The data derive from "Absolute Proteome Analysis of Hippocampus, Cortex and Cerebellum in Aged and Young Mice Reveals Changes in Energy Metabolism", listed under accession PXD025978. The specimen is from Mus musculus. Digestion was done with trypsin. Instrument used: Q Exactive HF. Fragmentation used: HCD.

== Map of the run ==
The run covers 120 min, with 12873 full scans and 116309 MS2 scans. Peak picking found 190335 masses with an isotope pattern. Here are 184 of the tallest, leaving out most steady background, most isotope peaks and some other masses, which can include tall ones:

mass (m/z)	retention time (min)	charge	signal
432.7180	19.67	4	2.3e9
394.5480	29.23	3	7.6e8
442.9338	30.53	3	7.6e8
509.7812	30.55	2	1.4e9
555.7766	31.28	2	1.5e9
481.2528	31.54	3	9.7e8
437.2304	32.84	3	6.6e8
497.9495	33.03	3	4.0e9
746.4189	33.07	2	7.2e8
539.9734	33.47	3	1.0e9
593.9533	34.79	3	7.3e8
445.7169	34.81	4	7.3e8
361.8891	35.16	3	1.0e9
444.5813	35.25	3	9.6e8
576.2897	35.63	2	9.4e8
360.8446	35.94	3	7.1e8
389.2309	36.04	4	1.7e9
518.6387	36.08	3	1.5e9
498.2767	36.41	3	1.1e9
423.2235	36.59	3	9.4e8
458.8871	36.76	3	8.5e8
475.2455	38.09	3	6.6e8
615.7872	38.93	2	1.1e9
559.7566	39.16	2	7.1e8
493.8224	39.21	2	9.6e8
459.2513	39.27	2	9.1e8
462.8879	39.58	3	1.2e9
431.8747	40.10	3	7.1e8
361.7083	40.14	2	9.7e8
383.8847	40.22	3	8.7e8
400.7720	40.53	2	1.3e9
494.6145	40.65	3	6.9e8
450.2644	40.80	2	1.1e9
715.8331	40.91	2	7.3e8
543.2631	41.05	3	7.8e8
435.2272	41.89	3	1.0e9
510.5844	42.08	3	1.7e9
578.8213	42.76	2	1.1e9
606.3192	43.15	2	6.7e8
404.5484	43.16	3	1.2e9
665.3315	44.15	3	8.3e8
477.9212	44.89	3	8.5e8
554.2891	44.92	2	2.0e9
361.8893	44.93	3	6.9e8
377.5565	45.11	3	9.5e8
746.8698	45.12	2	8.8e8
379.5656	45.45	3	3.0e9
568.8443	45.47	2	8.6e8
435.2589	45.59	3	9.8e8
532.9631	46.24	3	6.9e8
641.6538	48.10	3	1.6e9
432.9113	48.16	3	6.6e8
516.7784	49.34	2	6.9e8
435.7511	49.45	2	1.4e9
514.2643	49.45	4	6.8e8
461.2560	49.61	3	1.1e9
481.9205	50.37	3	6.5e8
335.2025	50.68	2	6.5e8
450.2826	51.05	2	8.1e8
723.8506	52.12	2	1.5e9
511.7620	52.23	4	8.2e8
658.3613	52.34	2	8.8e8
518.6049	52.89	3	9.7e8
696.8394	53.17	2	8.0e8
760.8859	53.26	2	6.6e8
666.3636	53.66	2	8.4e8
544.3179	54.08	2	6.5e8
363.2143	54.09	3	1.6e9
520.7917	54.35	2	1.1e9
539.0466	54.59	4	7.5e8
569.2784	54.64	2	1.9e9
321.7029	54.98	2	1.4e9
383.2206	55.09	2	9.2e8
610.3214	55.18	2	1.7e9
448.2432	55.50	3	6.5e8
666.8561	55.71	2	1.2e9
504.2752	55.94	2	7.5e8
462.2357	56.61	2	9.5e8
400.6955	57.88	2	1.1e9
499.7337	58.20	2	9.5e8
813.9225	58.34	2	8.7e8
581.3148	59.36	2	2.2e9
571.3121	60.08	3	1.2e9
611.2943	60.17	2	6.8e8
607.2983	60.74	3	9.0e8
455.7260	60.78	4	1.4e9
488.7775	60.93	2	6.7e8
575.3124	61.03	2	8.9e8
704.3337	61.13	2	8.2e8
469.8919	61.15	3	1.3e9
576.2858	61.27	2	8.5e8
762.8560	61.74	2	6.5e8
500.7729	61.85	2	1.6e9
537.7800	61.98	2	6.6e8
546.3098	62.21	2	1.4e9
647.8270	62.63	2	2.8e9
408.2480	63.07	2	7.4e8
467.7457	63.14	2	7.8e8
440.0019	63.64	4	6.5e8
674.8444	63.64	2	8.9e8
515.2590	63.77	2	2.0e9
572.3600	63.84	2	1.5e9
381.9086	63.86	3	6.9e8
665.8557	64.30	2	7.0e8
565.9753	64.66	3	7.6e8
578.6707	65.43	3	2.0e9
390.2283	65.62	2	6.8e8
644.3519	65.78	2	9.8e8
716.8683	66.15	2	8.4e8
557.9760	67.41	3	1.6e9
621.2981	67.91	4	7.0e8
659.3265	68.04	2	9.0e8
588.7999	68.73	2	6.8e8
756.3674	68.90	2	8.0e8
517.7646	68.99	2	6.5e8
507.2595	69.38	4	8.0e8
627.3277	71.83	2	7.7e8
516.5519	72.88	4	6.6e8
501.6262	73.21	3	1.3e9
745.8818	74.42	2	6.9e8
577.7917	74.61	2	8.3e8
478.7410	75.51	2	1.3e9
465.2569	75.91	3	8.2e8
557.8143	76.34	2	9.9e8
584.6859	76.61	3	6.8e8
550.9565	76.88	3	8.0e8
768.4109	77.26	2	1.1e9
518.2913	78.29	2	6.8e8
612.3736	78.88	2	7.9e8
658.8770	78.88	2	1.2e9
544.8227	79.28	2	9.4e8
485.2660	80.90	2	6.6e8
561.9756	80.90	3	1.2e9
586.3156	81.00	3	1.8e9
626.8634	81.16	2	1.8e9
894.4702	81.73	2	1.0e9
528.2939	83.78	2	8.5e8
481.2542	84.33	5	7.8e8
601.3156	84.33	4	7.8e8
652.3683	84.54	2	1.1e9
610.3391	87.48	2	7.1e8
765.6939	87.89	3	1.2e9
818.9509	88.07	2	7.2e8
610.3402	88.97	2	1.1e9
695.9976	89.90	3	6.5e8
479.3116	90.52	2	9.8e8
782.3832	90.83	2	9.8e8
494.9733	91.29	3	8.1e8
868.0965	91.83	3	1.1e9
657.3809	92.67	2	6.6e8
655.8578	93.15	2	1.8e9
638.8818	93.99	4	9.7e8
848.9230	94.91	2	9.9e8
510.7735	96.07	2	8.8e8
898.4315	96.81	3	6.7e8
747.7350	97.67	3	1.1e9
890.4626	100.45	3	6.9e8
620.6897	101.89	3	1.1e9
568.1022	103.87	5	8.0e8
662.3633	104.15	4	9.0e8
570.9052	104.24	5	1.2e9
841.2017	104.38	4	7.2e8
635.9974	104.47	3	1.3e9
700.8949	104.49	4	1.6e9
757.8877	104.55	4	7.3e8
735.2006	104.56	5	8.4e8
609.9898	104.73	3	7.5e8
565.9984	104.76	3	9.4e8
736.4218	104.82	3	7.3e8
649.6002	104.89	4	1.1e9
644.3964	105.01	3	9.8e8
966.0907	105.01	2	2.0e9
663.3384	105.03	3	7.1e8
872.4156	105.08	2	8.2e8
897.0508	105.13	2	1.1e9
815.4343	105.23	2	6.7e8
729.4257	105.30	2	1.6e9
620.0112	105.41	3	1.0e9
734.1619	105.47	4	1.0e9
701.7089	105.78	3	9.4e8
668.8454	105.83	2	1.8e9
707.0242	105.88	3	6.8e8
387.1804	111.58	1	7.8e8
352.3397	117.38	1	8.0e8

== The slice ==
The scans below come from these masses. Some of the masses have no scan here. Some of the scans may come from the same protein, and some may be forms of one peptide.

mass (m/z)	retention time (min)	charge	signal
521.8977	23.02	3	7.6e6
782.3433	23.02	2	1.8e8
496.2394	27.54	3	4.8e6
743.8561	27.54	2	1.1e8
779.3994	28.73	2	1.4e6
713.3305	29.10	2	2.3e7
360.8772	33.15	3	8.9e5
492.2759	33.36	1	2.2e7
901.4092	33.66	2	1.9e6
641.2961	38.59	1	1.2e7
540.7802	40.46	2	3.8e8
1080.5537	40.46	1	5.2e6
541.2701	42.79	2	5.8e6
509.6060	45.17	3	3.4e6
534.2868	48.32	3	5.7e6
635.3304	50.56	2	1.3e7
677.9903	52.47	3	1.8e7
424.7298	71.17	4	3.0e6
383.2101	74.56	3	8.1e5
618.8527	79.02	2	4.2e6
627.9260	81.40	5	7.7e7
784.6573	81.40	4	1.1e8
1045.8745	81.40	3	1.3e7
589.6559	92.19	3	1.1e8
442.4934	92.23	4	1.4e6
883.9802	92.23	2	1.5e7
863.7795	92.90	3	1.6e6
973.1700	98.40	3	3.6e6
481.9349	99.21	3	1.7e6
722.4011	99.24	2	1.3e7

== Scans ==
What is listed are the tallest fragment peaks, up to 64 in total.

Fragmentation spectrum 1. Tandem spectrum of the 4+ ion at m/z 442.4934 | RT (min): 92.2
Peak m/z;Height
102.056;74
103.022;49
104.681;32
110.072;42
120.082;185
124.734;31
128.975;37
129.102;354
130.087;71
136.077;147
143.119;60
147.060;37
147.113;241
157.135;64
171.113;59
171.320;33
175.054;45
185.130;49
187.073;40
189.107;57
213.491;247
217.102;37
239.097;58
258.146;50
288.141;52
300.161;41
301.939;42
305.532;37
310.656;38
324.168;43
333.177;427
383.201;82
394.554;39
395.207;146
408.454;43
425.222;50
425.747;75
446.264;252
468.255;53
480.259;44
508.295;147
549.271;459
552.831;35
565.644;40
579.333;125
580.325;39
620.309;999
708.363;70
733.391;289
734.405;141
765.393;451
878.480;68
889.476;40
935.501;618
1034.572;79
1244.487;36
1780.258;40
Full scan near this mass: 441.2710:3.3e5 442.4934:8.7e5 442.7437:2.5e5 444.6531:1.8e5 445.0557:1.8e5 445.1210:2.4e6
Top hit: VSHALAEGLGVIACIGEK (99%)
Protein: Triosephosphate isomerase (Tpi1, P17751)
Matched peaks:
y(6): 620.309
b(10): 935.501
y(5): 549.271
b(8): 765.393
y(3): 333.177
y(1)-H2O: 129.102
y(7): 733.391
y(4): 446.264
y(1): 147.113
b(5): 508.295
b(4): 395.207
b(6): 579.333
b(8)^2+: 383.201
b(11): 1034.572
immonium E: 102.056
y(1)-NH3: 130.087
b(7): 708.363
b(9): 878.480
internal-AL-CO: 157.135
internal-GL-CO: 143.119
internal-GL: 171.113
internal-CI-CO: 189.107
b(10)^2+: 468.255
internal-IAC: 288.141
y(2)-H2O: 258.146
internal-AL: 185.130
internal-AC: 175.054
b(3): 324.168
immonium H: 110.072
y(9): 889.476
internal-EG: 187.073
y(6)^2+: 310.656
internal-AC-CO: 147.060
internal-CI: 217.102

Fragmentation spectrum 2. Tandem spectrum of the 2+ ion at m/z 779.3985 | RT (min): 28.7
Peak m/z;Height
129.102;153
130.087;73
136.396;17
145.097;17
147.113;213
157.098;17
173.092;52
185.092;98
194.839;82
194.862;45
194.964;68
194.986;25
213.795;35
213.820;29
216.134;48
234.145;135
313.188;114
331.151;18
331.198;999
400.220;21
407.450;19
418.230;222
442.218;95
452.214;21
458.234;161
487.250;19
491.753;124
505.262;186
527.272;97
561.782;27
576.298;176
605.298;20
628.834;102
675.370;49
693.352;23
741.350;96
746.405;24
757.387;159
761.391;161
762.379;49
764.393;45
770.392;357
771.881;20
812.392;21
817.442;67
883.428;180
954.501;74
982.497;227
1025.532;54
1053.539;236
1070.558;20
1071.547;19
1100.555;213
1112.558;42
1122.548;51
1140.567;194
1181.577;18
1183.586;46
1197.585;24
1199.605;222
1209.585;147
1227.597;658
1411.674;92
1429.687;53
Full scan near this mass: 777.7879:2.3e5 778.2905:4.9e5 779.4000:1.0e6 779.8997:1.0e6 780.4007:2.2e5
Top hit: TAERPGEAAVASSPSK (99%)
Protein: Myristoylated alanine-rich C-kinase substrate (Marcks, P26645)
Matched peaks:
y(3): 331.198
b(13): 1227.597
precursor-H2O^2+: 770.392
b(11): 1053.539
b(10): 982.497
y(4): 418.230
a(13): 1199.605
y(12): 1100.555
y(1): 147.113
b(12): 1140.567
y(5): 505.262
b(9): 883.428
y(6): 576.298
b(4): 458.234
y(1)-H2O: 129.102
b(13)-H2O: 1209.585
y(2): 234.145
b(10)^2+: 491.753
y(3)-H2O: 313.188
y(13)^2+: 628.834
internal-SP: 185.092
b(11)^2+: 527.272
b(7): 741.350
b(9)^2+: 442.218
b(15): 1411.674
a(10): 954.501
y(1)-NH3: 130.087
y(9): 817.442
a(11): 1025.532
b(2): 173.092
b(12)-H2O: 1122.548
y(7): 675.370
y(2)-H2O: 216.134
b(12)-H2O^2+: 561.782
y(8): 746.405
y(14)^2+: 693.352
b(8): 812.392
y(4)-H2O: 400.220
b(13)-H2O^2+: 605.298
y(5)-H2O: 487.250
internal-SP-CO: 157.098
a(2): 145.097

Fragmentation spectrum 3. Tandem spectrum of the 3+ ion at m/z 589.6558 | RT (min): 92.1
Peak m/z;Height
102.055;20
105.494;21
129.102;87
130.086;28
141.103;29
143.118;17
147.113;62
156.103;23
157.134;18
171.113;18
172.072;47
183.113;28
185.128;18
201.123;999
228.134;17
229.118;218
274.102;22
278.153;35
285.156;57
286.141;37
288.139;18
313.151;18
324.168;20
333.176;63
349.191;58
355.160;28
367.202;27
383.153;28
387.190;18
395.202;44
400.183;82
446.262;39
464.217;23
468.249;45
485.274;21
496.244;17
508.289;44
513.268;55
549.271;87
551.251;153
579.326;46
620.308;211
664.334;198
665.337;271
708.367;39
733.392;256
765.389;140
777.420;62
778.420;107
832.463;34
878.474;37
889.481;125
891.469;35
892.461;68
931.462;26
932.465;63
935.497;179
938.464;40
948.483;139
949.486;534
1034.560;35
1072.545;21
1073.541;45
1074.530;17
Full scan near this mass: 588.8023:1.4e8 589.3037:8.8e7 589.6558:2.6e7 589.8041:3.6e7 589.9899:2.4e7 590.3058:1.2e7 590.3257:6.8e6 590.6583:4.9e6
The same neutral mass as scan 1, at another charge and at about the same time. The peaks in common include scan 1's b(11), y(1), y(3), y(4), y(5), y(6), y(7) and y(9).
Top hit: VSHALAEGLGVIACIGEK (99%)
Protein: Triosephosphate isomerase (Tpi1, P17751)
Matched peaks:
y(7): 733.392
y(6): 620.308
b(10): 935.497
b(8): 765.389
y(9): 889.481
y(1)-H2O: 129.102
y(5): 549.271
y(3): 333.176
y(1): 147.113
b(6): 579.326
b(10)^2+: 468.249
b(5): 508.289
b(4): 395.202
y(4): 446.262
b(7): 708.367
b(9): 878.474
b(11): 1034.560
y(8): 832.463
y(1)-NH3: 130.086
y(7)^2+: 367.202
b(3): 324.168
immonium E: 102.055
internal-IAC: 288.139
internal-GLG: 228.134
Likely also present: DIGNIISDAMK (2+), giving b(2) 229.118, y(2) 278.153, b(3) 286.141, y(3) 349.191, b(4) 400.183, y(4) 464.217, b(5) 513.268, y(5) 551.251, y(6) 664.334, y(7) 777.420, y(9) 948.483

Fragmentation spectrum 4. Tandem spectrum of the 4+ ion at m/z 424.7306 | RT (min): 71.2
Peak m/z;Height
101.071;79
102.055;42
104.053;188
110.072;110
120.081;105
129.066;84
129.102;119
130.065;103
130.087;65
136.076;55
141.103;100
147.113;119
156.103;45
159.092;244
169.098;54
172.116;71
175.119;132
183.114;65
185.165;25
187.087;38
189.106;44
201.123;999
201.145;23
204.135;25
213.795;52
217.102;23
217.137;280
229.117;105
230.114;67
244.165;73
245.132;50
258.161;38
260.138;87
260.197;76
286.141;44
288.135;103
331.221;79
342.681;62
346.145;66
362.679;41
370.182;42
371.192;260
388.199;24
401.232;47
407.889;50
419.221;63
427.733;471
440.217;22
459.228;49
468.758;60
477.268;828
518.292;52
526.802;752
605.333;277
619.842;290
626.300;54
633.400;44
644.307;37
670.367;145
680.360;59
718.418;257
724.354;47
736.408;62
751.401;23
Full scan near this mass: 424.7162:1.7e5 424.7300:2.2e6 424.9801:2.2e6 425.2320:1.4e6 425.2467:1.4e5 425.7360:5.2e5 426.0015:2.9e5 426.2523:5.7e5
Top hit: DLGATWVVLGHSERR (99%)
Protein: Triosephosphate isomerase (Tpi1, P17751)
Matched peaks:
a(2): 201.123
y(8)^2+: 477.268
y(9)^2+: 526.802
y(7)^2+: 427.733
y(10)^2+: 619.842
y(6)^2+: 371.192
immonium W: 159.092
y(11)^2+: 670.367
y(1): 175.119
immonium H: 110.072
b(2): 229.117
internal-TW: 288.135
internal-TW-CO: 260.138
internal-GA: 129.066
y(2): 331.221
internal-GA-CO: 101.071
internal-GAT: 230.114
y(7)-NH3^2+: 419.221
y(5)^2+: 342.681
y(8)-NH3^2+: 468.758
b(6)-H2O: 626.300
y(9)-NH3^2+: 518.292
y(6)-NH3: 724.354
b(3): 286.141
immonium E: 102.055
y(6)-NH3^2+: 362.679
b(6): 644.307
b(5)-H2O: 440.217

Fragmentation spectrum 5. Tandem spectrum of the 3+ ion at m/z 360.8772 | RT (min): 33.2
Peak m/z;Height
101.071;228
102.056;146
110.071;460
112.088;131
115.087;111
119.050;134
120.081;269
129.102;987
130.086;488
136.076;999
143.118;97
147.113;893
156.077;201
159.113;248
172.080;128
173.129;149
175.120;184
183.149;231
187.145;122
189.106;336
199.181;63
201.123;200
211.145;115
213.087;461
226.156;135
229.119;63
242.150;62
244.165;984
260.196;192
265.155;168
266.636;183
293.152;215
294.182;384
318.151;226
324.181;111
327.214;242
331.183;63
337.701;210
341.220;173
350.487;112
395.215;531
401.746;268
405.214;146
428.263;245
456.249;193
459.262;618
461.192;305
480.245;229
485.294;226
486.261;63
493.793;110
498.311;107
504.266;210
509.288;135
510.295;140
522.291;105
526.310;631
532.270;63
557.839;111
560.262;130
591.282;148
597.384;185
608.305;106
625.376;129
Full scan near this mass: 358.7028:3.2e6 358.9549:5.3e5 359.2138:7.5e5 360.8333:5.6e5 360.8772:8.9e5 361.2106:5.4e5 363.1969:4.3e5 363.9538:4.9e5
Top hit: QRLAGVPDPK (90%)
Protein: Glycerol-3-phosphate phosphatase (Pgp, Q8CHP8)
Matched peaks:
y(1)-H2O: 129.102
y(2): 244.165
y(1): 147.113
b(5): 526.310
y(1)-NH3: 130.086
a(1): 101.071
y(4): 456.249
a(6): 597.384
internal-LAGV: 341.220
y(2)-H2O: 226.156
b(5)-NH3: 509.288
immonium R-NH3: 112.088
b(6): 625.376
internal-LAG: 242.150

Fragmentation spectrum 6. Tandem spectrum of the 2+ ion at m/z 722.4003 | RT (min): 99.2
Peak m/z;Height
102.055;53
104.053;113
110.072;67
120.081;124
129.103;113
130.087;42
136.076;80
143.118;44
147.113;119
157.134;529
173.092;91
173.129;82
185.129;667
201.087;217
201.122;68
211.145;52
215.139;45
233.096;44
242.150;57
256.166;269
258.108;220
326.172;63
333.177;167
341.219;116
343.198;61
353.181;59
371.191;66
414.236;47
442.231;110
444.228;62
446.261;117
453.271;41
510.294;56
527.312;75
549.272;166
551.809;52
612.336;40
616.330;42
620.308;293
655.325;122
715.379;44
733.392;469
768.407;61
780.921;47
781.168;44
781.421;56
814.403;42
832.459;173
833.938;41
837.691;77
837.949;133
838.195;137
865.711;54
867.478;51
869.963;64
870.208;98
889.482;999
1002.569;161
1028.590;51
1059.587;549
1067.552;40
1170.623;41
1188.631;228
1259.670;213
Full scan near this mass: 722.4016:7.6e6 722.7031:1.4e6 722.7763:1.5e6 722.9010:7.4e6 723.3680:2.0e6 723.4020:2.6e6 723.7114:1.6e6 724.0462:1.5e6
Compared with scan 1, this peptide measures about 323.16 Da lighter. Recurring here: that scan's y(1), y(3), y(4), y(5), y(6), y(7) and y(9). Moved by the same mass: that scan's b(8) to 442.231 (b(5) here), b(10) to 612.336 (b(7) here).
Top hit: ALAEGLGVIACIGEK (99%)
Protein: Triosephosphate isomerase (Tpi1, P17751)
Matched peaks:
y(9): 889.482
b(2): 185.129
y(11): 1059.587
a(2): 157.134
y(7): 733.392
y(6): 620.308
b(3): 256.166
y(12): 1188.631
internal-AEG: 258.108
internal-AE: 201.087
y(13): 1259.670
y(8): 832.459
y(3): 333.177
y(5): 549.272
y(10): 1002.569
y(1): 147.113
y(4): 446.261
internal-GVIA: 341.219
y(1)-H2O: 129.103
b(5): 442.231
internal-AE-CO: 173.092
internal-LAEG: 371.191
immonium E: 102.055
a(5): 414.236
y(7)-H2O: 715.379
y(1)-NH3: 130.087
y(12)-H2O: 1170.623
b(7): 612.336

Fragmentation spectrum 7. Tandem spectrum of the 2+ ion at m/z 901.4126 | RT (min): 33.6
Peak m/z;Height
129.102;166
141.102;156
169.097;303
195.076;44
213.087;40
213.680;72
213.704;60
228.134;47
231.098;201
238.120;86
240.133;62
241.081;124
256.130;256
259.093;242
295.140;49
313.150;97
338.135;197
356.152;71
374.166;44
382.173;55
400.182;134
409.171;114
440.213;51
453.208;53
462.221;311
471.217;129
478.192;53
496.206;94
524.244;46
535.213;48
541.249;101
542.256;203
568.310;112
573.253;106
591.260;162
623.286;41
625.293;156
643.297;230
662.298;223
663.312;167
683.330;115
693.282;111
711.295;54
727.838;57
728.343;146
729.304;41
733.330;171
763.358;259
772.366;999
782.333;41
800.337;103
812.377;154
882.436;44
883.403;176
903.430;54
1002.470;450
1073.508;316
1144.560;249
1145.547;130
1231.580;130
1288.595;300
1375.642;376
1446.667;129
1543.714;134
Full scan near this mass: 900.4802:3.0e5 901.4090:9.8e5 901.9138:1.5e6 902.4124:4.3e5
Top hit: EEPASGSAATPAAAEKDEA (98%)
Protein: Myristoylated alanine-rich C-kinase substrate (Marcks, P26645)
Matched peaks:
y(17)^2+: 772.366
y(10): 1002.470
y(15): 1375.642
y(11): 1073.508
y(4): 462.221
internal-PA: 169.097
y(14): 1288.595
y(17)-H2O^2+: 763.358
internal-PAS: 256.130
y(12): 1144.560
b(2): 259.093
y(6): 662.298
a(2): 231.098
b(3)-H2O: 338.135
y(9)-H2O: 883.403
y(7): 733.330
y(5): 591.260
internal-PA-CO: 141.102
y(17): 1543.714
internal-PASGS: 400.182
y(13): 1231.580
internal-PASGSA: 471.217
y(16): 1446.667
b(2)-H2O: 241.081
b(4)-H2O: 409.171
internal-PAAAEK: 568.310
y(5)-H2O: 573.253
b(9): 800.337
internal-PASG: 313.150
b(5)-H2O: 496.206
internal-PAS-H2O: 238.120
b(3): 356.152
internal-PAA: 240.133
b(8)-H2O: 711.295
internal-PAAAE: 440.213
b(8): 729.304
b(9)-H2O: 782.333

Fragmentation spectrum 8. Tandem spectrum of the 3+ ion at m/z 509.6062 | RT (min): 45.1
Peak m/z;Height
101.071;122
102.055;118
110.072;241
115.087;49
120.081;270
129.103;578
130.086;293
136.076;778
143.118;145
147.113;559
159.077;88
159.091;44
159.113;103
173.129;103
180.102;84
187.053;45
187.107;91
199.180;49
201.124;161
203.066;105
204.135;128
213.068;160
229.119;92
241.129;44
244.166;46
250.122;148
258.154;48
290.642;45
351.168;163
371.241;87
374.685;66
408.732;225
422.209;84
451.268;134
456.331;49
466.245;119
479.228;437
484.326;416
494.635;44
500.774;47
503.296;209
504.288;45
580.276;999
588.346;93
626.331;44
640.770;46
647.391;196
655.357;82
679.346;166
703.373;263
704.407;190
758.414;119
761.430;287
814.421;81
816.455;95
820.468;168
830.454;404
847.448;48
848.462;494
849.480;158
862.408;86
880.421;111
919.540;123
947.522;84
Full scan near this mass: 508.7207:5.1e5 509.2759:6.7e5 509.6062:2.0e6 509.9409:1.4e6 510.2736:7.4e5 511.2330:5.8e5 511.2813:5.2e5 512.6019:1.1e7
Top hit: TRIIYGGSVTGATCK (99%)
Protein: Triosephosphate isomerase (Tpi1, P17751)
Matched peaks:
y(6): 580.276
immonium Y: 136.076
y(1)-H2O: 129.103
y(1): 147.113
b(8): 848.462
y(5): 479.228
b(4): 484.326
b(8)-H2O: 830.454
y(1)-NH3: 130.086
b(7): 761.430
b(5): 647.391
b(6): 704.407
a(8): 820.468
y(7): 679.346
y(3): 351.168
internal-VT: 201.124
y(2): 250.122
a(9): 919.540
y(10): 880.421
internal-SV-CO: 159.113
internal-VT-CO: 173.129
internal-SV: 187.107
internal-TG: 159.077
b(3): 371.241
y(10)-H2O: 862.408
y(4): 422.209
b(9): 947.522
y(8)-H2O^2+: 374.685
a(4): 456.331
b(2): 258.154
y(6)^2+: 290.642
y(13)-H2O^2+: 626.331
b(2)-NH3: 241.129

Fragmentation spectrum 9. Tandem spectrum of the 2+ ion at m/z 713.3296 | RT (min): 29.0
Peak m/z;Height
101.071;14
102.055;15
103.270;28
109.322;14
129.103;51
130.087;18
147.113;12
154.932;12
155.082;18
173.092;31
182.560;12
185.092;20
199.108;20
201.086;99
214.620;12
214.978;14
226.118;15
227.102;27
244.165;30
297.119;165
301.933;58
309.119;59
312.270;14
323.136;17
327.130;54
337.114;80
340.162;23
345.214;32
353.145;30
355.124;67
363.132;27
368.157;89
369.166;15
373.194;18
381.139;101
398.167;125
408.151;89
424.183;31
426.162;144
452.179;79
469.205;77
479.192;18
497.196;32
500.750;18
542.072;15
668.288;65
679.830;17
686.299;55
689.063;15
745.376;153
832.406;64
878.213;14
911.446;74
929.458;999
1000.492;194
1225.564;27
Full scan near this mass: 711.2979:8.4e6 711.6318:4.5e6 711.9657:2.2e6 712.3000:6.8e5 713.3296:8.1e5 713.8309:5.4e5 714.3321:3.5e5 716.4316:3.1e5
Top hit: AED(-18.01)GAAPSPSSETPK (90%)
Protein: Myristoylated alanine-rich C-kinase substrate (Marcks, P26645)
Matched peaks:
y(9): 929.458
y(10): 1000.492
internal-D(-18.01)GAA: 297.119
y(7): 745.376
b(5): 426.162
a(5): 398.167
b(2): 201.086
b(5)-H2O: 408.151
b(4)-H2O: 337.114
a(6): 469.205
y(9)-H2O: 911.446
b(4): 355.124
y(8): 832.406
a(4): 327.130
y(1)-H2O: 129.103
y(3): 345.214
b(6): 497.196
a(2): 173.092
y(2): 244.165
y(13): 1225.564
internal-TP: 199.108
internal-PS: 185.092
y(7)^2+: 373.194
b(6)-H2O: 479.192
y(1)-NH3: 130.087
y(10)^2+: 500.750
immonium E: 102.055
y(1): 147.113

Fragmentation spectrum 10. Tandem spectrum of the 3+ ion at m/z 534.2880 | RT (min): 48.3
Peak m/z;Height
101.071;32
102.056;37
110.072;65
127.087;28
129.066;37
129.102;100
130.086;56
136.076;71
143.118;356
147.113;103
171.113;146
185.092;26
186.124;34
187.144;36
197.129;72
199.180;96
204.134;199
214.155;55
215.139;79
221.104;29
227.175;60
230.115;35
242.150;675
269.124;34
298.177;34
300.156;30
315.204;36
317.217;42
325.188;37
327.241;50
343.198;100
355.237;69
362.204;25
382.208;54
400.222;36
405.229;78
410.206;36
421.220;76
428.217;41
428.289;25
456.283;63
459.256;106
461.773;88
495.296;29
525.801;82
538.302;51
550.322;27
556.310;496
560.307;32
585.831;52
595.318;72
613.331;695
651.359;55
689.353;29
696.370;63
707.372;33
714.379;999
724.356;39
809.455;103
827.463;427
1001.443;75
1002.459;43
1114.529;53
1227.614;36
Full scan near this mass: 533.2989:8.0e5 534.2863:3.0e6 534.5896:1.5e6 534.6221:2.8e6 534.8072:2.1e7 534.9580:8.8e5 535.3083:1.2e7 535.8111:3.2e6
Top hit: AVEMAAQRQADIIGK (95%)
Protein: Glycerol-3-phosphate phosphatase (Pgp, Q8CHP8)
Matched peaks:
a(2): 143.118
y(2): 204.134
b(2): 171.113
y(1): 147.113
y(1)-H2O: 129.102
y(1)-NH3: 130.086
y(12)^2+: 651.359
y(11)^2+: 585.831
y(3): 317.217
immonium E: 102.056
y(2)-H2O: 186.124
y(13)-NH3^2+: 707.372
immonium Q: 101.071
b(3): 300.156
y(10)^2+: 550.322

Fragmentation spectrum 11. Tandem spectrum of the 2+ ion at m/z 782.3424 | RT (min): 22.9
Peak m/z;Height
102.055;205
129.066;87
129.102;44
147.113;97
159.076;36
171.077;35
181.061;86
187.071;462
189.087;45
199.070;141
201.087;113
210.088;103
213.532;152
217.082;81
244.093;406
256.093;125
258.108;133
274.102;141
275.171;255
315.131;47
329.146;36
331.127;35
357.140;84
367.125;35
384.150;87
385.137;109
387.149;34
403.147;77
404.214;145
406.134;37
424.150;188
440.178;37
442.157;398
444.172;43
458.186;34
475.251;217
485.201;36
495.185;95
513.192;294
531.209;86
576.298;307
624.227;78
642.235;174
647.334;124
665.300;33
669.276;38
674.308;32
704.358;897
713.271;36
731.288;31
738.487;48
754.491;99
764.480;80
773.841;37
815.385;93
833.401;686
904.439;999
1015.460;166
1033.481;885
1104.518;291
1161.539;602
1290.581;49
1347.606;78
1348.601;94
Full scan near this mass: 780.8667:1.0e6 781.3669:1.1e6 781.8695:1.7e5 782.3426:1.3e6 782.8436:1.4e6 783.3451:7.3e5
Top hit: ESGEGAEAEGATAEGAK (99%)
Protein: Myristoylated alanine-rich C-kinase substrate (Marcks, P26645)
Matched peaks:
y(10): 904.439
y(8): 704.358
y(11): 1033.481
y(9): 833.401
y(13): 1161.539
internal-GE: 187.071
internal-GEG: 244.093
b(5)-H2O: 442.157
y(6): 576.298
b(6)-H2O: 513.192
y(12): 1104.518
y(3): 275.171
y(5): 475.251
a(1): 102.055
b(7)-H2O: 642.235
y(4): 404.214
b(3): 274.102
b(2)-H2O: 199.070
internal-EGA: 258.108
b(3)-H2O: 256.093
y(7): 647.334
internal-AE: 201.087
b(4)-H2O: 385.137
y(1): 147.113
y(15) isotope: 1348.601
y(9)-H2O: 815.385
internal-GA: 129.066
b(6): 531.209
b(2): 217.082
y(15): 1347.606
b(4): 403.147
y(14): 1290.581
internal-GEGA: 315.131
a(2): 189.087
y(1)-H2O: 129.102
internal-GAEA: 329.146
b(8)-H2O: 713.271
internal-GE-CO: 159.076
internal-SGEG: 331.127
internal-EGAE: 387.149
y(15)-H2O^2+: 665.300
y(15)^2+: 674.308
b(8): 731.288

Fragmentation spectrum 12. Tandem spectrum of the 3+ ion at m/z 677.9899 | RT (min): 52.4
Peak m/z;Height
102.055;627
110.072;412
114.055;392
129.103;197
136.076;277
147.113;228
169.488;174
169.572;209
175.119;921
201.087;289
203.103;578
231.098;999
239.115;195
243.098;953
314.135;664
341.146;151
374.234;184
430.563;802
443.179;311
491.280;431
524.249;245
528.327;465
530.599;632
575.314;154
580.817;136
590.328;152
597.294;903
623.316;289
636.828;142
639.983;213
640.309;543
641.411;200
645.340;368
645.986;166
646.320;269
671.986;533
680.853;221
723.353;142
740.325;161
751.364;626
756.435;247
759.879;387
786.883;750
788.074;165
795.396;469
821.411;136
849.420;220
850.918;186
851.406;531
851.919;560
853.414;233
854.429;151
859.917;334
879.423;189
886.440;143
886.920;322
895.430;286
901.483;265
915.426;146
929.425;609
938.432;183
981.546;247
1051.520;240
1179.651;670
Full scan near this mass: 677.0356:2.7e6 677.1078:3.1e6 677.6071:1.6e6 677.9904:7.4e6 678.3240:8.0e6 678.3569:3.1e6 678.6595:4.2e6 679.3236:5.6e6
Top hit: (+42.01)-AEAEAGGDEARCVRLSAER (99%)
Protein: Glycerol-3-phosphate phosphatase (Pgp, Q8CHP8)
Matched peaks:
b(2): 243.098
y(1): 175.119
y(17)^3+: 597.294
y(15)-NH3^2+: 786.883
b(3): 314.135
immonium E: 102.055
y(14)-NH3^2+: 751.364
b(18)^2+: 929.425
y(18)^3+: 640.309
precursor-H2O^3+: 671.986
y(16)-NH3^2+: 851.406
y(15)^2+: 795.396
b(1): 114.055
y(14)^2+: 759.879
y(11)^2+: 645.340
y(16)^2+: 859.917
y(17)-NH3^2+: 886.920
b(4): 443.179
y(17)^2+: 895.430
y(16)-H2O^2+: 850.918
y(5): 575.314
y(11)-NH3^2+: 636.828
y(10)^2+: 580.817

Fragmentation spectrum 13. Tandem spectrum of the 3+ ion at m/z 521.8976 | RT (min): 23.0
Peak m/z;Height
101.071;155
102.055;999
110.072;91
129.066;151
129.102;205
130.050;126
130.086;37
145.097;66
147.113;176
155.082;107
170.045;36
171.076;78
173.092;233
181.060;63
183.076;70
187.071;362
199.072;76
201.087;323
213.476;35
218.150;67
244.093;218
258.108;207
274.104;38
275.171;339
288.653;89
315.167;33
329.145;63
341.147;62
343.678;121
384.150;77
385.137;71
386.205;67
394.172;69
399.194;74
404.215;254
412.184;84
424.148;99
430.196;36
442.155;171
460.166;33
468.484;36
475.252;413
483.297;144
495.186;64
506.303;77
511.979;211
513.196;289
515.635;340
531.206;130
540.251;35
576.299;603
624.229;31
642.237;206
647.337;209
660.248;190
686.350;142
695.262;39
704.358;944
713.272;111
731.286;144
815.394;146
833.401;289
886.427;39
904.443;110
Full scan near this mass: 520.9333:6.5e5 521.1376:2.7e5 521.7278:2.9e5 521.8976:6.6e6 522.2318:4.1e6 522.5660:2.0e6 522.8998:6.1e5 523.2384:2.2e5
Same neutral mass as scan 11, in a different charge state and at about the same time. Shared peaks include that scan's y(3), y(4), y(5), y(6), y(7), y(8), y(9) and y(10).
Top hit: ESGEGAEAEGATAEGAK (99%)
Protein: Myristoylated alanine-rich C-kinase substrate (Marcks, P26645)
Matched peaks:
a(1): 102.055
y(8): 704.358
y(6): 576.299
y(5): 475.252
internal-GE: 187.071
y(3): 275.171
internal-AE: 201.087
b(6)-H2O: 513.196
y(9): 833.401
y(4): 404.215
internal-AT: 173.092
internal-GEG: 244.093
y(7): 647.337
internal-EGA: 258.108
b(7)-H2O: 642.237
y(1)-H2O: 129.102
b(7): 660.248
y(1): 147.113
b(5)-H2O: 442.155
internal-GA-CO: 101.071
internal-GA: 129.066
y(9)-H2O: 815.394
b(8): 731.286
y(8)-H2O: 686.350
b(6): 531.206
y(8)-H2O^2+: 343.678
b(8)-H2O: 713.272
y(10): 904.443
internal-AT-H2O: 155.082
y(6)^2+: 288.653
b(2)-H2O: 199.072
b(4)-H2O: 385.137
internal-AE-H2O: 183.076
y(2): 218.150
y(4)-H2O: 386.205
internal-AT-CO: 145.097
internal-GAEA: 329.145
y(10)-H2O: 886.427
b(3): 274.104
y(1)-NH3: 130.086
b(5): 460.166
y(7)-H2O^2+: 315.167

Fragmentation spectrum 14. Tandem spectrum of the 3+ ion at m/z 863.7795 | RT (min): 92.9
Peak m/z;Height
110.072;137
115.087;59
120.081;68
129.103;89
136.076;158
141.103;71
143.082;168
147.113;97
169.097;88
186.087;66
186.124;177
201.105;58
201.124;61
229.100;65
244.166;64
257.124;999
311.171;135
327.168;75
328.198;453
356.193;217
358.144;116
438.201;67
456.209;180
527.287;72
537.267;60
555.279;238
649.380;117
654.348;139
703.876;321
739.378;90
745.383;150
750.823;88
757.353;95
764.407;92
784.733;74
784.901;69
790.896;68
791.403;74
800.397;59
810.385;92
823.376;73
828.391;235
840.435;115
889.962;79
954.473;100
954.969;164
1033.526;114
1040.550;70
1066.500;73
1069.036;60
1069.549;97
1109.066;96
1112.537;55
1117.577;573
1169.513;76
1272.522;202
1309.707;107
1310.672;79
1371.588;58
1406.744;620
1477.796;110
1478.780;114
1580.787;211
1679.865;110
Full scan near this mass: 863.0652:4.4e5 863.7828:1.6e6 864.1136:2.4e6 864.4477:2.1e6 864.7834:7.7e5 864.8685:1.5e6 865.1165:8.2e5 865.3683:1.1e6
Top hit: AANVPAGTEVVCAPPTAYIDFARQK (99%)
Protein: Triosephosphate isomerase (Tpi1, P17751)
Matched peaks:
b(3): 257.124
y(12): 1406.744
y(21)^2+: 1117.577
a(4): 328.198
y(12)^2+: 703.876
internal-PAGTEV: 555.279
b(4): 356.193
y(14): 1580.787
internal-PAGTE: 456.209
b(2): 143.082
y(17)^2+ isotope: 954.969
immonium Y: 136.076
internal-NVP: 311.171
y(5): 649.380
y(15)^2+: 840.435
y(19)^2+: 1033.526
y(15): 1679.865
y(13): 1477.796
y(11): 1309.707
y(17)^2+: 954.473
y(1): 147.113
y(21)-NH3^2+: 1109.066
y(6): 764.407
y(1)-H2O: 129.103
internal-PA: 169.097
y(16)^2+: 889.962
internal-PAGT: 327.168
y(14)^2+ isotope: 791.403
internal-PA-CO: 141.103
y(8): 1040.550
immonium F: 120.081
y(14)^2+: 790.896
internal-AN: 186.087
y(20)^2+: 1069.036
a(2): 115.087
b(12): 1112.537

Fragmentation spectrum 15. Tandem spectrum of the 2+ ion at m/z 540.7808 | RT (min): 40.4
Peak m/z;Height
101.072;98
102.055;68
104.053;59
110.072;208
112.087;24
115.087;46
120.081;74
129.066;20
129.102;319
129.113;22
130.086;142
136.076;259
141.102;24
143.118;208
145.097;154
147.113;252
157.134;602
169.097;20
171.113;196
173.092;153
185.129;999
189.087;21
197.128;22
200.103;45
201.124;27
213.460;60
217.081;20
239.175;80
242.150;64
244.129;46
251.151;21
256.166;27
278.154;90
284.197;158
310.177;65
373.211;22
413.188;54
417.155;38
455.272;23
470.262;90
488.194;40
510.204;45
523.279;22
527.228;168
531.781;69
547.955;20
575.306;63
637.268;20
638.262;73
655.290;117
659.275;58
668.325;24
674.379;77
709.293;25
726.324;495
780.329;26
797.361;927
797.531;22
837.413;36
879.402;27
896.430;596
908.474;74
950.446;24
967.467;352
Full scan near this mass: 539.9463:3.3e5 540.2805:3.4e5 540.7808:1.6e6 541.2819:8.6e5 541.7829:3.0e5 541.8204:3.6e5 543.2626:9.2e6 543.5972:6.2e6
Top hit: IAVAAQNCYK (99%)
Protein: Triosephosphate isomerase (Tpi1, P17751)
Matched peaks:
b(2): 185.129
y(7): 797.361
a(2): 157.134
y(8): 896.430
y(6): 726.324
y(9): 967.467
y(1)-H2O: 129.102
immonium Y: 136.076
y(1): 147.113
internal-AV-CO: 143.118
internal-AV: 171.113
y(4): 527.228
b(3): 284.197
y(1)-NH3: 130.086
y(5): 655.290
immonium Q: 101.072
y(5)-NH3: 638.262
y(2): 310.177
internal-AVA: 242.150
y(3): 413.188
internal-AQ: 200.103
y(4)-NH3: 510.204
internal-AQNC: 417.155
y(8)-NH3: 879.402
y(7)-NH3: 780.329
y(6)-NH3: 709.293
y(9)-NH3: 950.446

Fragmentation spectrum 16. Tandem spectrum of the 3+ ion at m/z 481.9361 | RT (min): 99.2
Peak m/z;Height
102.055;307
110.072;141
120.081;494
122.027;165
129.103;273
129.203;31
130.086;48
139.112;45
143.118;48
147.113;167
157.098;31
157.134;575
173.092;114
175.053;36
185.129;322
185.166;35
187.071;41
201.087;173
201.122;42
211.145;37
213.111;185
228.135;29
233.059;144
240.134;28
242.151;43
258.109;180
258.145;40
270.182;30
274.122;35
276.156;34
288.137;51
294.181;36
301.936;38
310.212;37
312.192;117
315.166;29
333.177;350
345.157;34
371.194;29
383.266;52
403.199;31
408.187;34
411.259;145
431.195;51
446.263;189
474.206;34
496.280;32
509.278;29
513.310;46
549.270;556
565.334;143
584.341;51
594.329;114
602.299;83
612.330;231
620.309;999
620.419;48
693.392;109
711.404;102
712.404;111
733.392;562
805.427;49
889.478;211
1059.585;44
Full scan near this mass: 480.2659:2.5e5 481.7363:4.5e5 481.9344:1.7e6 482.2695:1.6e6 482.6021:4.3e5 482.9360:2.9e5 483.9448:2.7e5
The same neutral mass as scan 6, in a different charge state and at about the same time. Shared peaks include scan 6's y(1), y(3), y(4), y(5), y(6), y(7), y(9) and y(11).
Top hit: ALAEGLGVIACIGEK (99%)
Protein: Triosephosphate isomerase (Tpi1, P17751)
Matched peaks:
y(6): 620.309
a(2): 157.134
y(7): 733.392
y(5): 549.270
y(3): 333.177
b(2): 185.129
immonium E: 102.055
y(1)-H2O: 129.103
b(7): 612.330
y(9): 889.478
y(4): 446.263
internal-AEG: 258.109
internal-AE: 201.087
y(1): 147.113
b(7)-H2O: 594.329
internal-AE-CO: 173.092
b(8)-H2O: 693.392
b(8): 711.404
y(6)-H2O: 602.299
internal-LGVI: 383.266
a(7): 584.341
internal-IAC: 288.137
y(1)-NH3: 130.086
y(11): 1059.585
internal-EG: 187.071
y(2)-H2O: 258.145
internal-AC: 175.053
internal-CIG: 274.122
y(2): 276.156
internal-ACIG: 345.157
internal-GV: 157.098
internal-LGV: 270.182
y(3)-H2O: 315.166
internal-GLG: 228.135
internal-LAEG: 371.194

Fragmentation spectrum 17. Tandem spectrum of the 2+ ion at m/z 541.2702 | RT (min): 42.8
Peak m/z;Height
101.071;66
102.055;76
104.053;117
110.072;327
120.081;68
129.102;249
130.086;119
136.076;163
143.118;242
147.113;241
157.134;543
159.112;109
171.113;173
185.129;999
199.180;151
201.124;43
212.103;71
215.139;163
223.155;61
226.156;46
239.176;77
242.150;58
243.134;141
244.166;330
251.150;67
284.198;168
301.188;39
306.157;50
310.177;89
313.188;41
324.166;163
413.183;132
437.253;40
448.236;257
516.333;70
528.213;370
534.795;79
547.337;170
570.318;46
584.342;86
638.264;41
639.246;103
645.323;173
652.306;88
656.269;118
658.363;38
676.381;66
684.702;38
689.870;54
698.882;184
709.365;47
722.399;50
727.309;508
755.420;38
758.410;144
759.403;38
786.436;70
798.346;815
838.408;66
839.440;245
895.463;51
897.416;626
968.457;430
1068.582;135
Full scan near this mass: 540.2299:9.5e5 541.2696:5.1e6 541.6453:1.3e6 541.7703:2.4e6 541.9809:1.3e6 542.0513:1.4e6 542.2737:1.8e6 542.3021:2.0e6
Against scan 15, the neutral mass is about 0.98 Da heavier. Recurring here: that scan's b(2), b(3), y(1), y(2) and y(3). Shifted by that mass: that scan's y(4) to 528.213, y(5) to 656.269, y(6) to 727.309, y(7) to 798.346, y(8) to 897.416.
Top hit: IAVAAQN(+0.98)CYK (99%)
Protein: Triosephosphate isomerase (Tpi1, P17751)
Matched peaks:
b(2): 185.129
y(7): 798.346
y(8): 897.416
a(2): 157.134
y(6): 727.309
y(9): 968.457
y(4): 528.213
y(1)-H2O: 129.102
internal-AV-CO: 143.118
y(1): 147.113
internal-AV: 171.113
b(3): 284.198
immonium Y: 136.076
y(3): 413.183
y(1)-NH3: 130.086
y(5): 656.269
y(5)-NH3: 639.246
y(2): 310.177
immonium Q: 101.071
internal-AVA: 242.150
internal-AVAA: 313.188

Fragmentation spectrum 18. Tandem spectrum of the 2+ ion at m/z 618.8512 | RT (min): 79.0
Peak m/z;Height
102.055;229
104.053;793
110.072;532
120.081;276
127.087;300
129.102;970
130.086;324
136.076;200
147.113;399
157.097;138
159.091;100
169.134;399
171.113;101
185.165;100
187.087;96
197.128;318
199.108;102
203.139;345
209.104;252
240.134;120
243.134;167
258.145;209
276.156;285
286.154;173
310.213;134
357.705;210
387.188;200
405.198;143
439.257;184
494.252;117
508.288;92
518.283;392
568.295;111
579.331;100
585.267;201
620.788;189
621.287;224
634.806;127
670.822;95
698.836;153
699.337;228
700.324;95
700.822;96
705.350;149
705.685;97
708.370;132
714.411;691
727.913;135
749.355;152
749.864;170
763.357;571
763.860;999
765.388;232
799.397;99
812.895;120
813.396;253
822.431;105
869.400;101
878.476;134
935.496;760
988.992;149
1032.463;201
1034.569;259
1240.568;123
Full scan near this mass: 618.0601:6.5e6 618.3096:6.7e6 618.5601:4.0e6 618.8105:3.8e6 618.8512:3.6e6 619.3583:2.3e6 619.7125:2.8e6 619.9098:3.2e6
Compared with scan 1, the neutral mass is about 530.26 Da lighter. Recurring here: scan 1's b(5), b(6), b(7), b(8), b(9), b(10) and b(11). Moved by the same mass: that scan's y(7) to 203.139 (y(2) here).
Top hit: VSHALAEGLGVIA (99%)
Protein: Triosephosphate isomerase (Tpi1, P17751)
Matched peaks:
b(10): 935.496
immonium H: 110.072
y(2): 203.139
b(11): 1034.569
b(8): 765.388
immonium E: 102.055
b(9): 878.476
b(7): 708.370
b(6): 579.331
b(5): 508.288

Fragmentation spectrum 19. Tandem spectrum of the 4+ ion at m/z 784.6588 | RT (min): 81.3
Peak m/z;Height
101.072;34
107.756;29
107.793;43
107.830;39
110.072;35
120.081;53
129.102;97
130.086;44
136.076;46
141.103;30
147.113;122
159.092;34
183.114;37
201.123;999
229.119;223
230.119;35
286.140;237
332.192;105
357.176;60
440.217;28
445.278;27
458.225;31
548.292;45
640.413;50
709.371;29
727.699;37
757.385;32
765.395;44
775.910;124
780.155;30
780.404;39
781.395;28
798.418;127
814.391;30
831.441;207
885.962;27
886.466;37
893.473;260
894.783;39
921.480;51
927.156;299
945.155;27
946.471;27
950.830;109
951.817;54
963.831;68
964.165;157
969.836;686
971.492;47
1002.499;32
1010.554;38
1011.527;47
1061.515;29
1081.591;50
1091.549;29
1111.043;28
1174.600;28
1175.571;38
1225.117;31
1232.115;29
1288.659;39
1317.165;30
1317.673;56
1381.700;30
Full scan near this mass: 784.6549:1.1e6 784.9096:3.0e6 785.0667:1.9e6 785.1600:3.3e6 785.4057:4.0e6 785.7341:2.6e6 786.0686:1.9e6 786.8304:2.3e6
Top hit: DLGATWVVLGHSERRHVFGESDELIGQK (90%)
Protein: Triosephosphate isomerase (Tpi1, P17751)
Matched peaks:
a(2): 201.123
y(26)^3+: 969.836
y(24)^3+: 927.156
y(23)^3+: 893.473
b(3): 286.140
b(2): 229.119
y(22)^3+: 831.441
y(21)^3+: 798.418
y(1): 147.113
y(25)^3+: 950.830
y(3): 332.192
y(1)-H2O: 129.102
b(4): 357.176
immonium F: 120.081
y(1)-NH3: 130.086
y(20)^3+: 765.395
precursor-NH3^4+: 780.404
y(19)^3+: 727.699
y(15)^2+ isotope: 886.466
immonium H: 110.072
immonium W: 159.092
immonium Q: 101.072
b(22)^2+: 1225.117
b(5): 458.225
y(24)-NH3^2+: 1381.700
precursor-H2O^4+: 780.155
b(5)-H2O: 440.217
y(4): 445.278
y(15)^2+: 885.962

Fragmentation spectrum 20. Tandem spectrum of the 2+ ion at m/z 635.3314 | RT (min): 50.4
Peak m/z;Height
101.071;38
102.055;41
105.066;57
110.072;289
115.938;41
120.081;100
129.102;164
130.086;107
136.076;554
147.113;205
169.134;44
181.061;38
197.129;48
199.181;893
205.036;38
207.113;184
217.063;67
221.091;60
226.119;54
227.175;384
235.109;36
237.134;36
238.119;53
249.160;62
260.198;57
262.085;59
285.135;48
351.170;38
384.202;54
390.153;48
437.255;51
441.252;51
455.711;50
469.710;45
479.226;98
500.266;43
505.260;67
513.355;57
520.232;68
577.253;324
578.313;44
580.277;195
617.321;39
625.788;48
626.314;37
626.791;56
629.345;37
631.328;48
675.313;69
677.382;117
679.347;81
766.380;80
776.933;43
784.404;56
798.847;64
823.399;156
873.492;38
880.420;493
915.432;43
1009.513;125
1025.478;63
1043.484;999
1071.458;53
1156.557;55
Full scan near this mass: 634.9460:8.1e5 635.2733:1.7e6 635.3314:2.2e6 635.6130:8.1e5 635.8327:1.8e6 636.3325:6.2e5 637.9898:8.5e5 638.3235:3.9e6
Relative to scan 8, the neutral mass is about 257.15 Da lighter. Shared peaks include scan 8's y(1), y(3), y(5), y(6), y(7) and y(10). Moved by the same mass: scan 8's b(4) to 227.175 (b(2) here).
Top hit: IIYGGSVTGATCK (99%)
Protein: Triosephosphate isomerase (Tpi1, P17751)
Matched peaks:
y(11): 1043.484
a(2): 199.181
immonium Y: 136.076
y(10): 880.420
b(2): 227.175
y(1): 147.113
y(6): 580.277
y(1)-H2O: 129.102
y(9): 823.399
y(1)-NH3: 130.086
y(5): 479.226
y(7): 679.347
y(8): 766.380
y(11)-H2O: 1025.478
internal-YG: 221.091
y(12): 1156.557
y(3): 351.170

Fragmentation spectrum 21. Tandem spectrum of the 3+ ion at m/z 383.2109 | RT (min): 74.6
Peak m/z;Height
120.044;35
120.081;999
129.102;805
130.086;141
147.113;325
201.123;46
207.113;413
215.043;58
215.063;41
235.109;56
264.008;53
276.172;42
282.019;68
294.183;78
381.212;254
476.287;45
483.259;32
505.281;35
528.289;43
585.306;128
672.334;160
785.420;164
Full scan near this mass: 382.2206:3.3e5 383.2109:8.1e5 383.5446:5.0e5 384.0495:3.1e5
Top hit: SFKLSGFSFK (99%)
Protein: Myristoylated alanine-rich C-kinase substrate (Marcks, P26645)
Matched peaks:
immonium F: 120.081
y(1)-H2O: 129.102
a(2): 207.113
y(1): 147.113
y(3): 381.212
y(7): 785.420
y(6): 672.334
y(1)-NH3: 130.086
y(5): 585.306
y(2): 294.183
b(2): 235.109
internal-LS: 201.123
b(4): 476.287
y(4): 528.289
y(2)-H2O: 276.172

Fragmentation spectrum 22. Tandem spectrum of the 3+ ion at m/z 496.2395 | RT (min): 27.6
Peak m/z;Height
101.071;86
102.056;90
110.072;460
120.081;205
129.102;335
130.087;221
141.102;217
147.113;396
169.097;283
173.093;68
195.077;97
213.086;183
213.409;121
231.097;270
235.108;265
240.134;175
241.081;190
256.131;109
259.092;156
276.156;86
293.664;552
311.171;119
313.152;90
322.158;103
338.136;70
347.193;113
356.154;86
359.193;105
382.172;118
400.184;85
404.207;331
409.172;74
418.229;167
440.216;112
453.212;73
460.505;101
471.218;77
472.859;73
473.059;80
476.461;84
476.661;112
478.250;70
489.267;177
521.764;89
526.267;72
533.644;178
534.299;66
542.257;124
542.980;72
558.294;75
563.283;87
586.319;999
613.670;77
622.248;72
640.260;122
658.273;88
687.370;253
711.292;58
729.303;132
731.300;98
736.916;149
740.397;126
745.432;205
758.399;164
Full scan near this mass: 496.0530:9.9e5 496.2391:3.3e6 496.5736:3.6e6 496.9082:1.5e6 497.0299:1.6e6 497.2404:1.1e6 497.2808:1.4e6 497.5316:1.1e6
Relative to scan 7, this peptide measures about 315.11 Da lighter. Shared peaks include that scan's b(2) and b(8). Moved by the same mass: that scan's y(6) to 347.193 (y(3) here), y(10) to 687.370 (y(7) here), y(11) to 758.399 (y(8) here).
Top hit: EEPASGSAATPAAAEK (99%)
Protein: Myristoylated alanine-rich C-kinase substrate (Marcks, P26645)
Matched peaks:
y(6): 586.319
y(6)^2+: 293.664
y(1): 147.113
y(1)-H2O: 129.102
internal-PA: 169.097
a(2): 231.097
y(7): 687.370
y(1)-NH3: 130.087
internal-PA-CO: 141.102
b(2)-H2O: 241.081
y(5): 489.267
internal-PAA: 240.134
y(4): 418.229
y(8): 758.399
b(2): 259.092
b(8): 729.303
y(8)-H2O: 740.397
b(7)-H2O: 640.260
internal-PAAA: 311.171
y(3): 347.193
internal-PAAAE: 440.216
internal-PAS: 256.131
a(1): 102.056
internal-PASG: 313.152
y(12)-H2O^2+: 521.764
b(7): 658.273
y(2): 276.156
internal-PASGS: 400.184
internal-PASGSA: 471.218
b(4)-H2O: 409.172
y(11)-H2O^2+: 478.250
b(3)-H2O: 338.136
internal-AT: 173.093
b(8)-H2O: 711.292

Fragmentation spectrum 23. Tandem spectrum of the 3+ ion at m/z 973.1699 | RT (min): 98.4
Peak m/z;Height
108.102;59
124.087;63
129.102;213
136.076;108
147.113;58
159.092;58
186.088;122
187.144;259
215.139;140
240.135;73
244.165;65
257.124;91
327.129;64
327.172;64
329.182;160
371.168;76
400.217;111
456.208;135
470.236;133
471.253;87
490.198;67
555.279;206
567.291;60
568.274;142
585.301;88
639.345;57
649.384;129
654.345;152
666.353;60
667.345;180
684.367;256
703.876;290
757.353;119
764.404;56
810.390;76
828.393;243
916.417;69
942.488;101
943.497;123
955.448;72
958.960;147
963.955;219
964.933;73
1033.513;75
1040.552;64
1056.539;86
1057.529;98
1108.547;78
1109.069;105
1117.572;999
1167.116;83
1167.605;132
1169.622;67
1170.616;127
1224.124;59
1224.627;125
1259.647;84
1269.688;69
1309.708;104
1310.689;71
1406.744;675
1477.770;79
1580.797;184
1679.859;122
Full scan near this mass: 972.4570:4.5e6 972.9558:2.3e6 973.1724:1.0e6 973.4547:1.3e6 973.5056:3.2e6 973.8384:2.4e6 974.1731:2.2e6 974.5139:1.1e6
Relative to scan 14, the neutral mass is about 328.17 Da heavier. Shared peaks include that scan's y(11), y(12), y(12)^2+, y(13), y(14), y(15), y(19)^2+ and y(21)^2+. Shifted by that mass: that scan's b(2) to 471.253 (b(5) here), b(3) to 585.301 (b(6) here), b(4) to 684.367 (b(7) here).
Top hit: TLNAANVPAGTEVVCAPPTAYIDFARQK (99%)
Protein: Triosephosphate isomerase (Tpi1, P17751)
Matched peaks:
y(21)^2+: 1117.572
y(12): 1406.744
y(12)^2+: 703.876
a(2): 187.144
b(7): 684.367
y(1)-H2O: 129.102
internal-PAGTEV: 555.279
y(14): 1580.797
b(7)-NH3: 667.345
b(3): 329.182
b(6)-NH3: 568.274
b(2): 215.139
internal-PAGTE: 456.208
y(5): 649.384
y(23)^2+ isotope: 1224.627
y(15): 1679.859
internal-NA: 186.088
b(4): 400.217
immonium Y: 136.076
y(21)-NH3^2+: 1109.069
y(11): 1309.708
internal-NAA: 257.124
b(6): 585.301
b(5): 471.253
y(24)^2+: 1259.647
y(22)^2+: 1167.116
y(13): 1477.770
internal-NAAN: 371.168
y(19)^2+: 1033.513
y(8): 1040.552
b(6)-H2O: 567.291
b(7)-H2O: 666.353
y(23)^2+: 1224.124
y(1): 147.113
y(6): 764.404

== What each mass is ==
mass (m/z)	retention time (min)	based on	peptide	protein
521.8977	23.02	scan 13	ESGEGAEAEGATAEGAK	Marcks
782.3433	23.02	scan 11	ESGEGAEAEGATAEGAK	Marcks
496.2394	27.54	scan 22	EEPASGSAATPAAAEK	Marcks
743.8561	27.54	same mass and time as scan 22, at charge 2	EEPASGSAATPAAAEK	Marcks
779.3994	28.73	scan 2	TAERPGEAAVASSPSK	Marcks
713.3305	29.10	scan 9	AED(-18.01)GAAPSPSSETPK	Marcks
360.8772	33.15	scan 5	QRLAGVPDPK	Pgp
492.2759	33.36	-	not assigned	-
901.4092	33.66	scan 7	EEPASGSAATPAAAEKDEA	Marcks
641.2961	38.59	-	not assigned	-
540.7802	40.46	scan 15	IAVAAQNCYK	Tpi1
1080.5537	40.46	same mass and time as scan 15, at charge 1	IAVAAQNCYK	Tpi1
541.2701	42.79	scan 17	IAVAAQN(+0.98)CYK	Tpi1
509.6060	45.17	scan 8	TRIIYGGSVTGATCK	Tpi1
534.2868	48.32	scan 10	AVEMAAQRQADIIGK	Pgp
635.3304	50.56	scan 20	IIYGGSVTGATCK	Tpi1
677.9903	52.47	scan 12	(+42.01)-AEAEAGGDEARCVRLSAER	Pgp
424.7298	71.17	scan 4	DLGATWVVLGHSERR	Tpi1
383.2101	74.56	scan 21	SFKLSGFSFK	Marcks
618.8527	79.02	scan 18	VSHALAEGLGVIA	Tpi1
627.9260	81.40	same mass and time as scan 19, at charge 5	DLGATWVVLGHSERRHVFGESDELIGQK	Tpi1
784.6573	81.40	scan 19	DLGATWVVLGHSERRHVFGESDELIGQK	Tpi1
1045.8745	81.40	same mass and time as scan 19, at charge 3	DLGATWVVLGHSERRHVFGESDELIGQK	Tpi1
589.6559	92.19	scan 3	VSHALAEGLGVIACIGEK	Tpi1
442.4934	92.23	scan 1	VSHALAEGLGVIACIGEK	Tpi1
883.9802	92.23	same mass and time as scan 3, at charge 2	VSHALAEGLGVIACIGEK	Tpi1
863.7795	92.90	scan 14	AANVPAGTEVVCAPPTAYIDFARQK	Tpi1
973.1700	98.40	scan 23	TLNAANVPAGTEVVCAPPTAYIDFARQK	Tpi1
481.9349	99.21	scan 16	ALAEGLGVIACIGEK	Tpi1
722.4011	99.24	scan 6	ALAEGLGVIACIGEK	Tpi1

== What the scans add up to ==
- Scans 1, 3, 4, 6, 8, 14, 15, 16, 17, 18, 19, 20 and 23: 10 peptides of Triosephosphate isomerase (Tpi1, P17751). These scans cover residues 28-55, 60-69, 86-131 and 205-219 of its 249 residues.
- Scans 2, 7, 9, 11, 13, 21 and 22: 6 peptides of Myristoylated alanine-rich C-kinase substrate (Marcks, P26645). These scans cover residues 15-30, 70-88, 131-145, 156-165 and 170-186 of its 309 residues.
- Scans 5, 10 and 12: 3 peptides of Glycerol-3-phosphate phosphatase (Pgp, Q8CHP8). These scans cover residues 2-20, 111-120 and 221-235 of its 321 residues.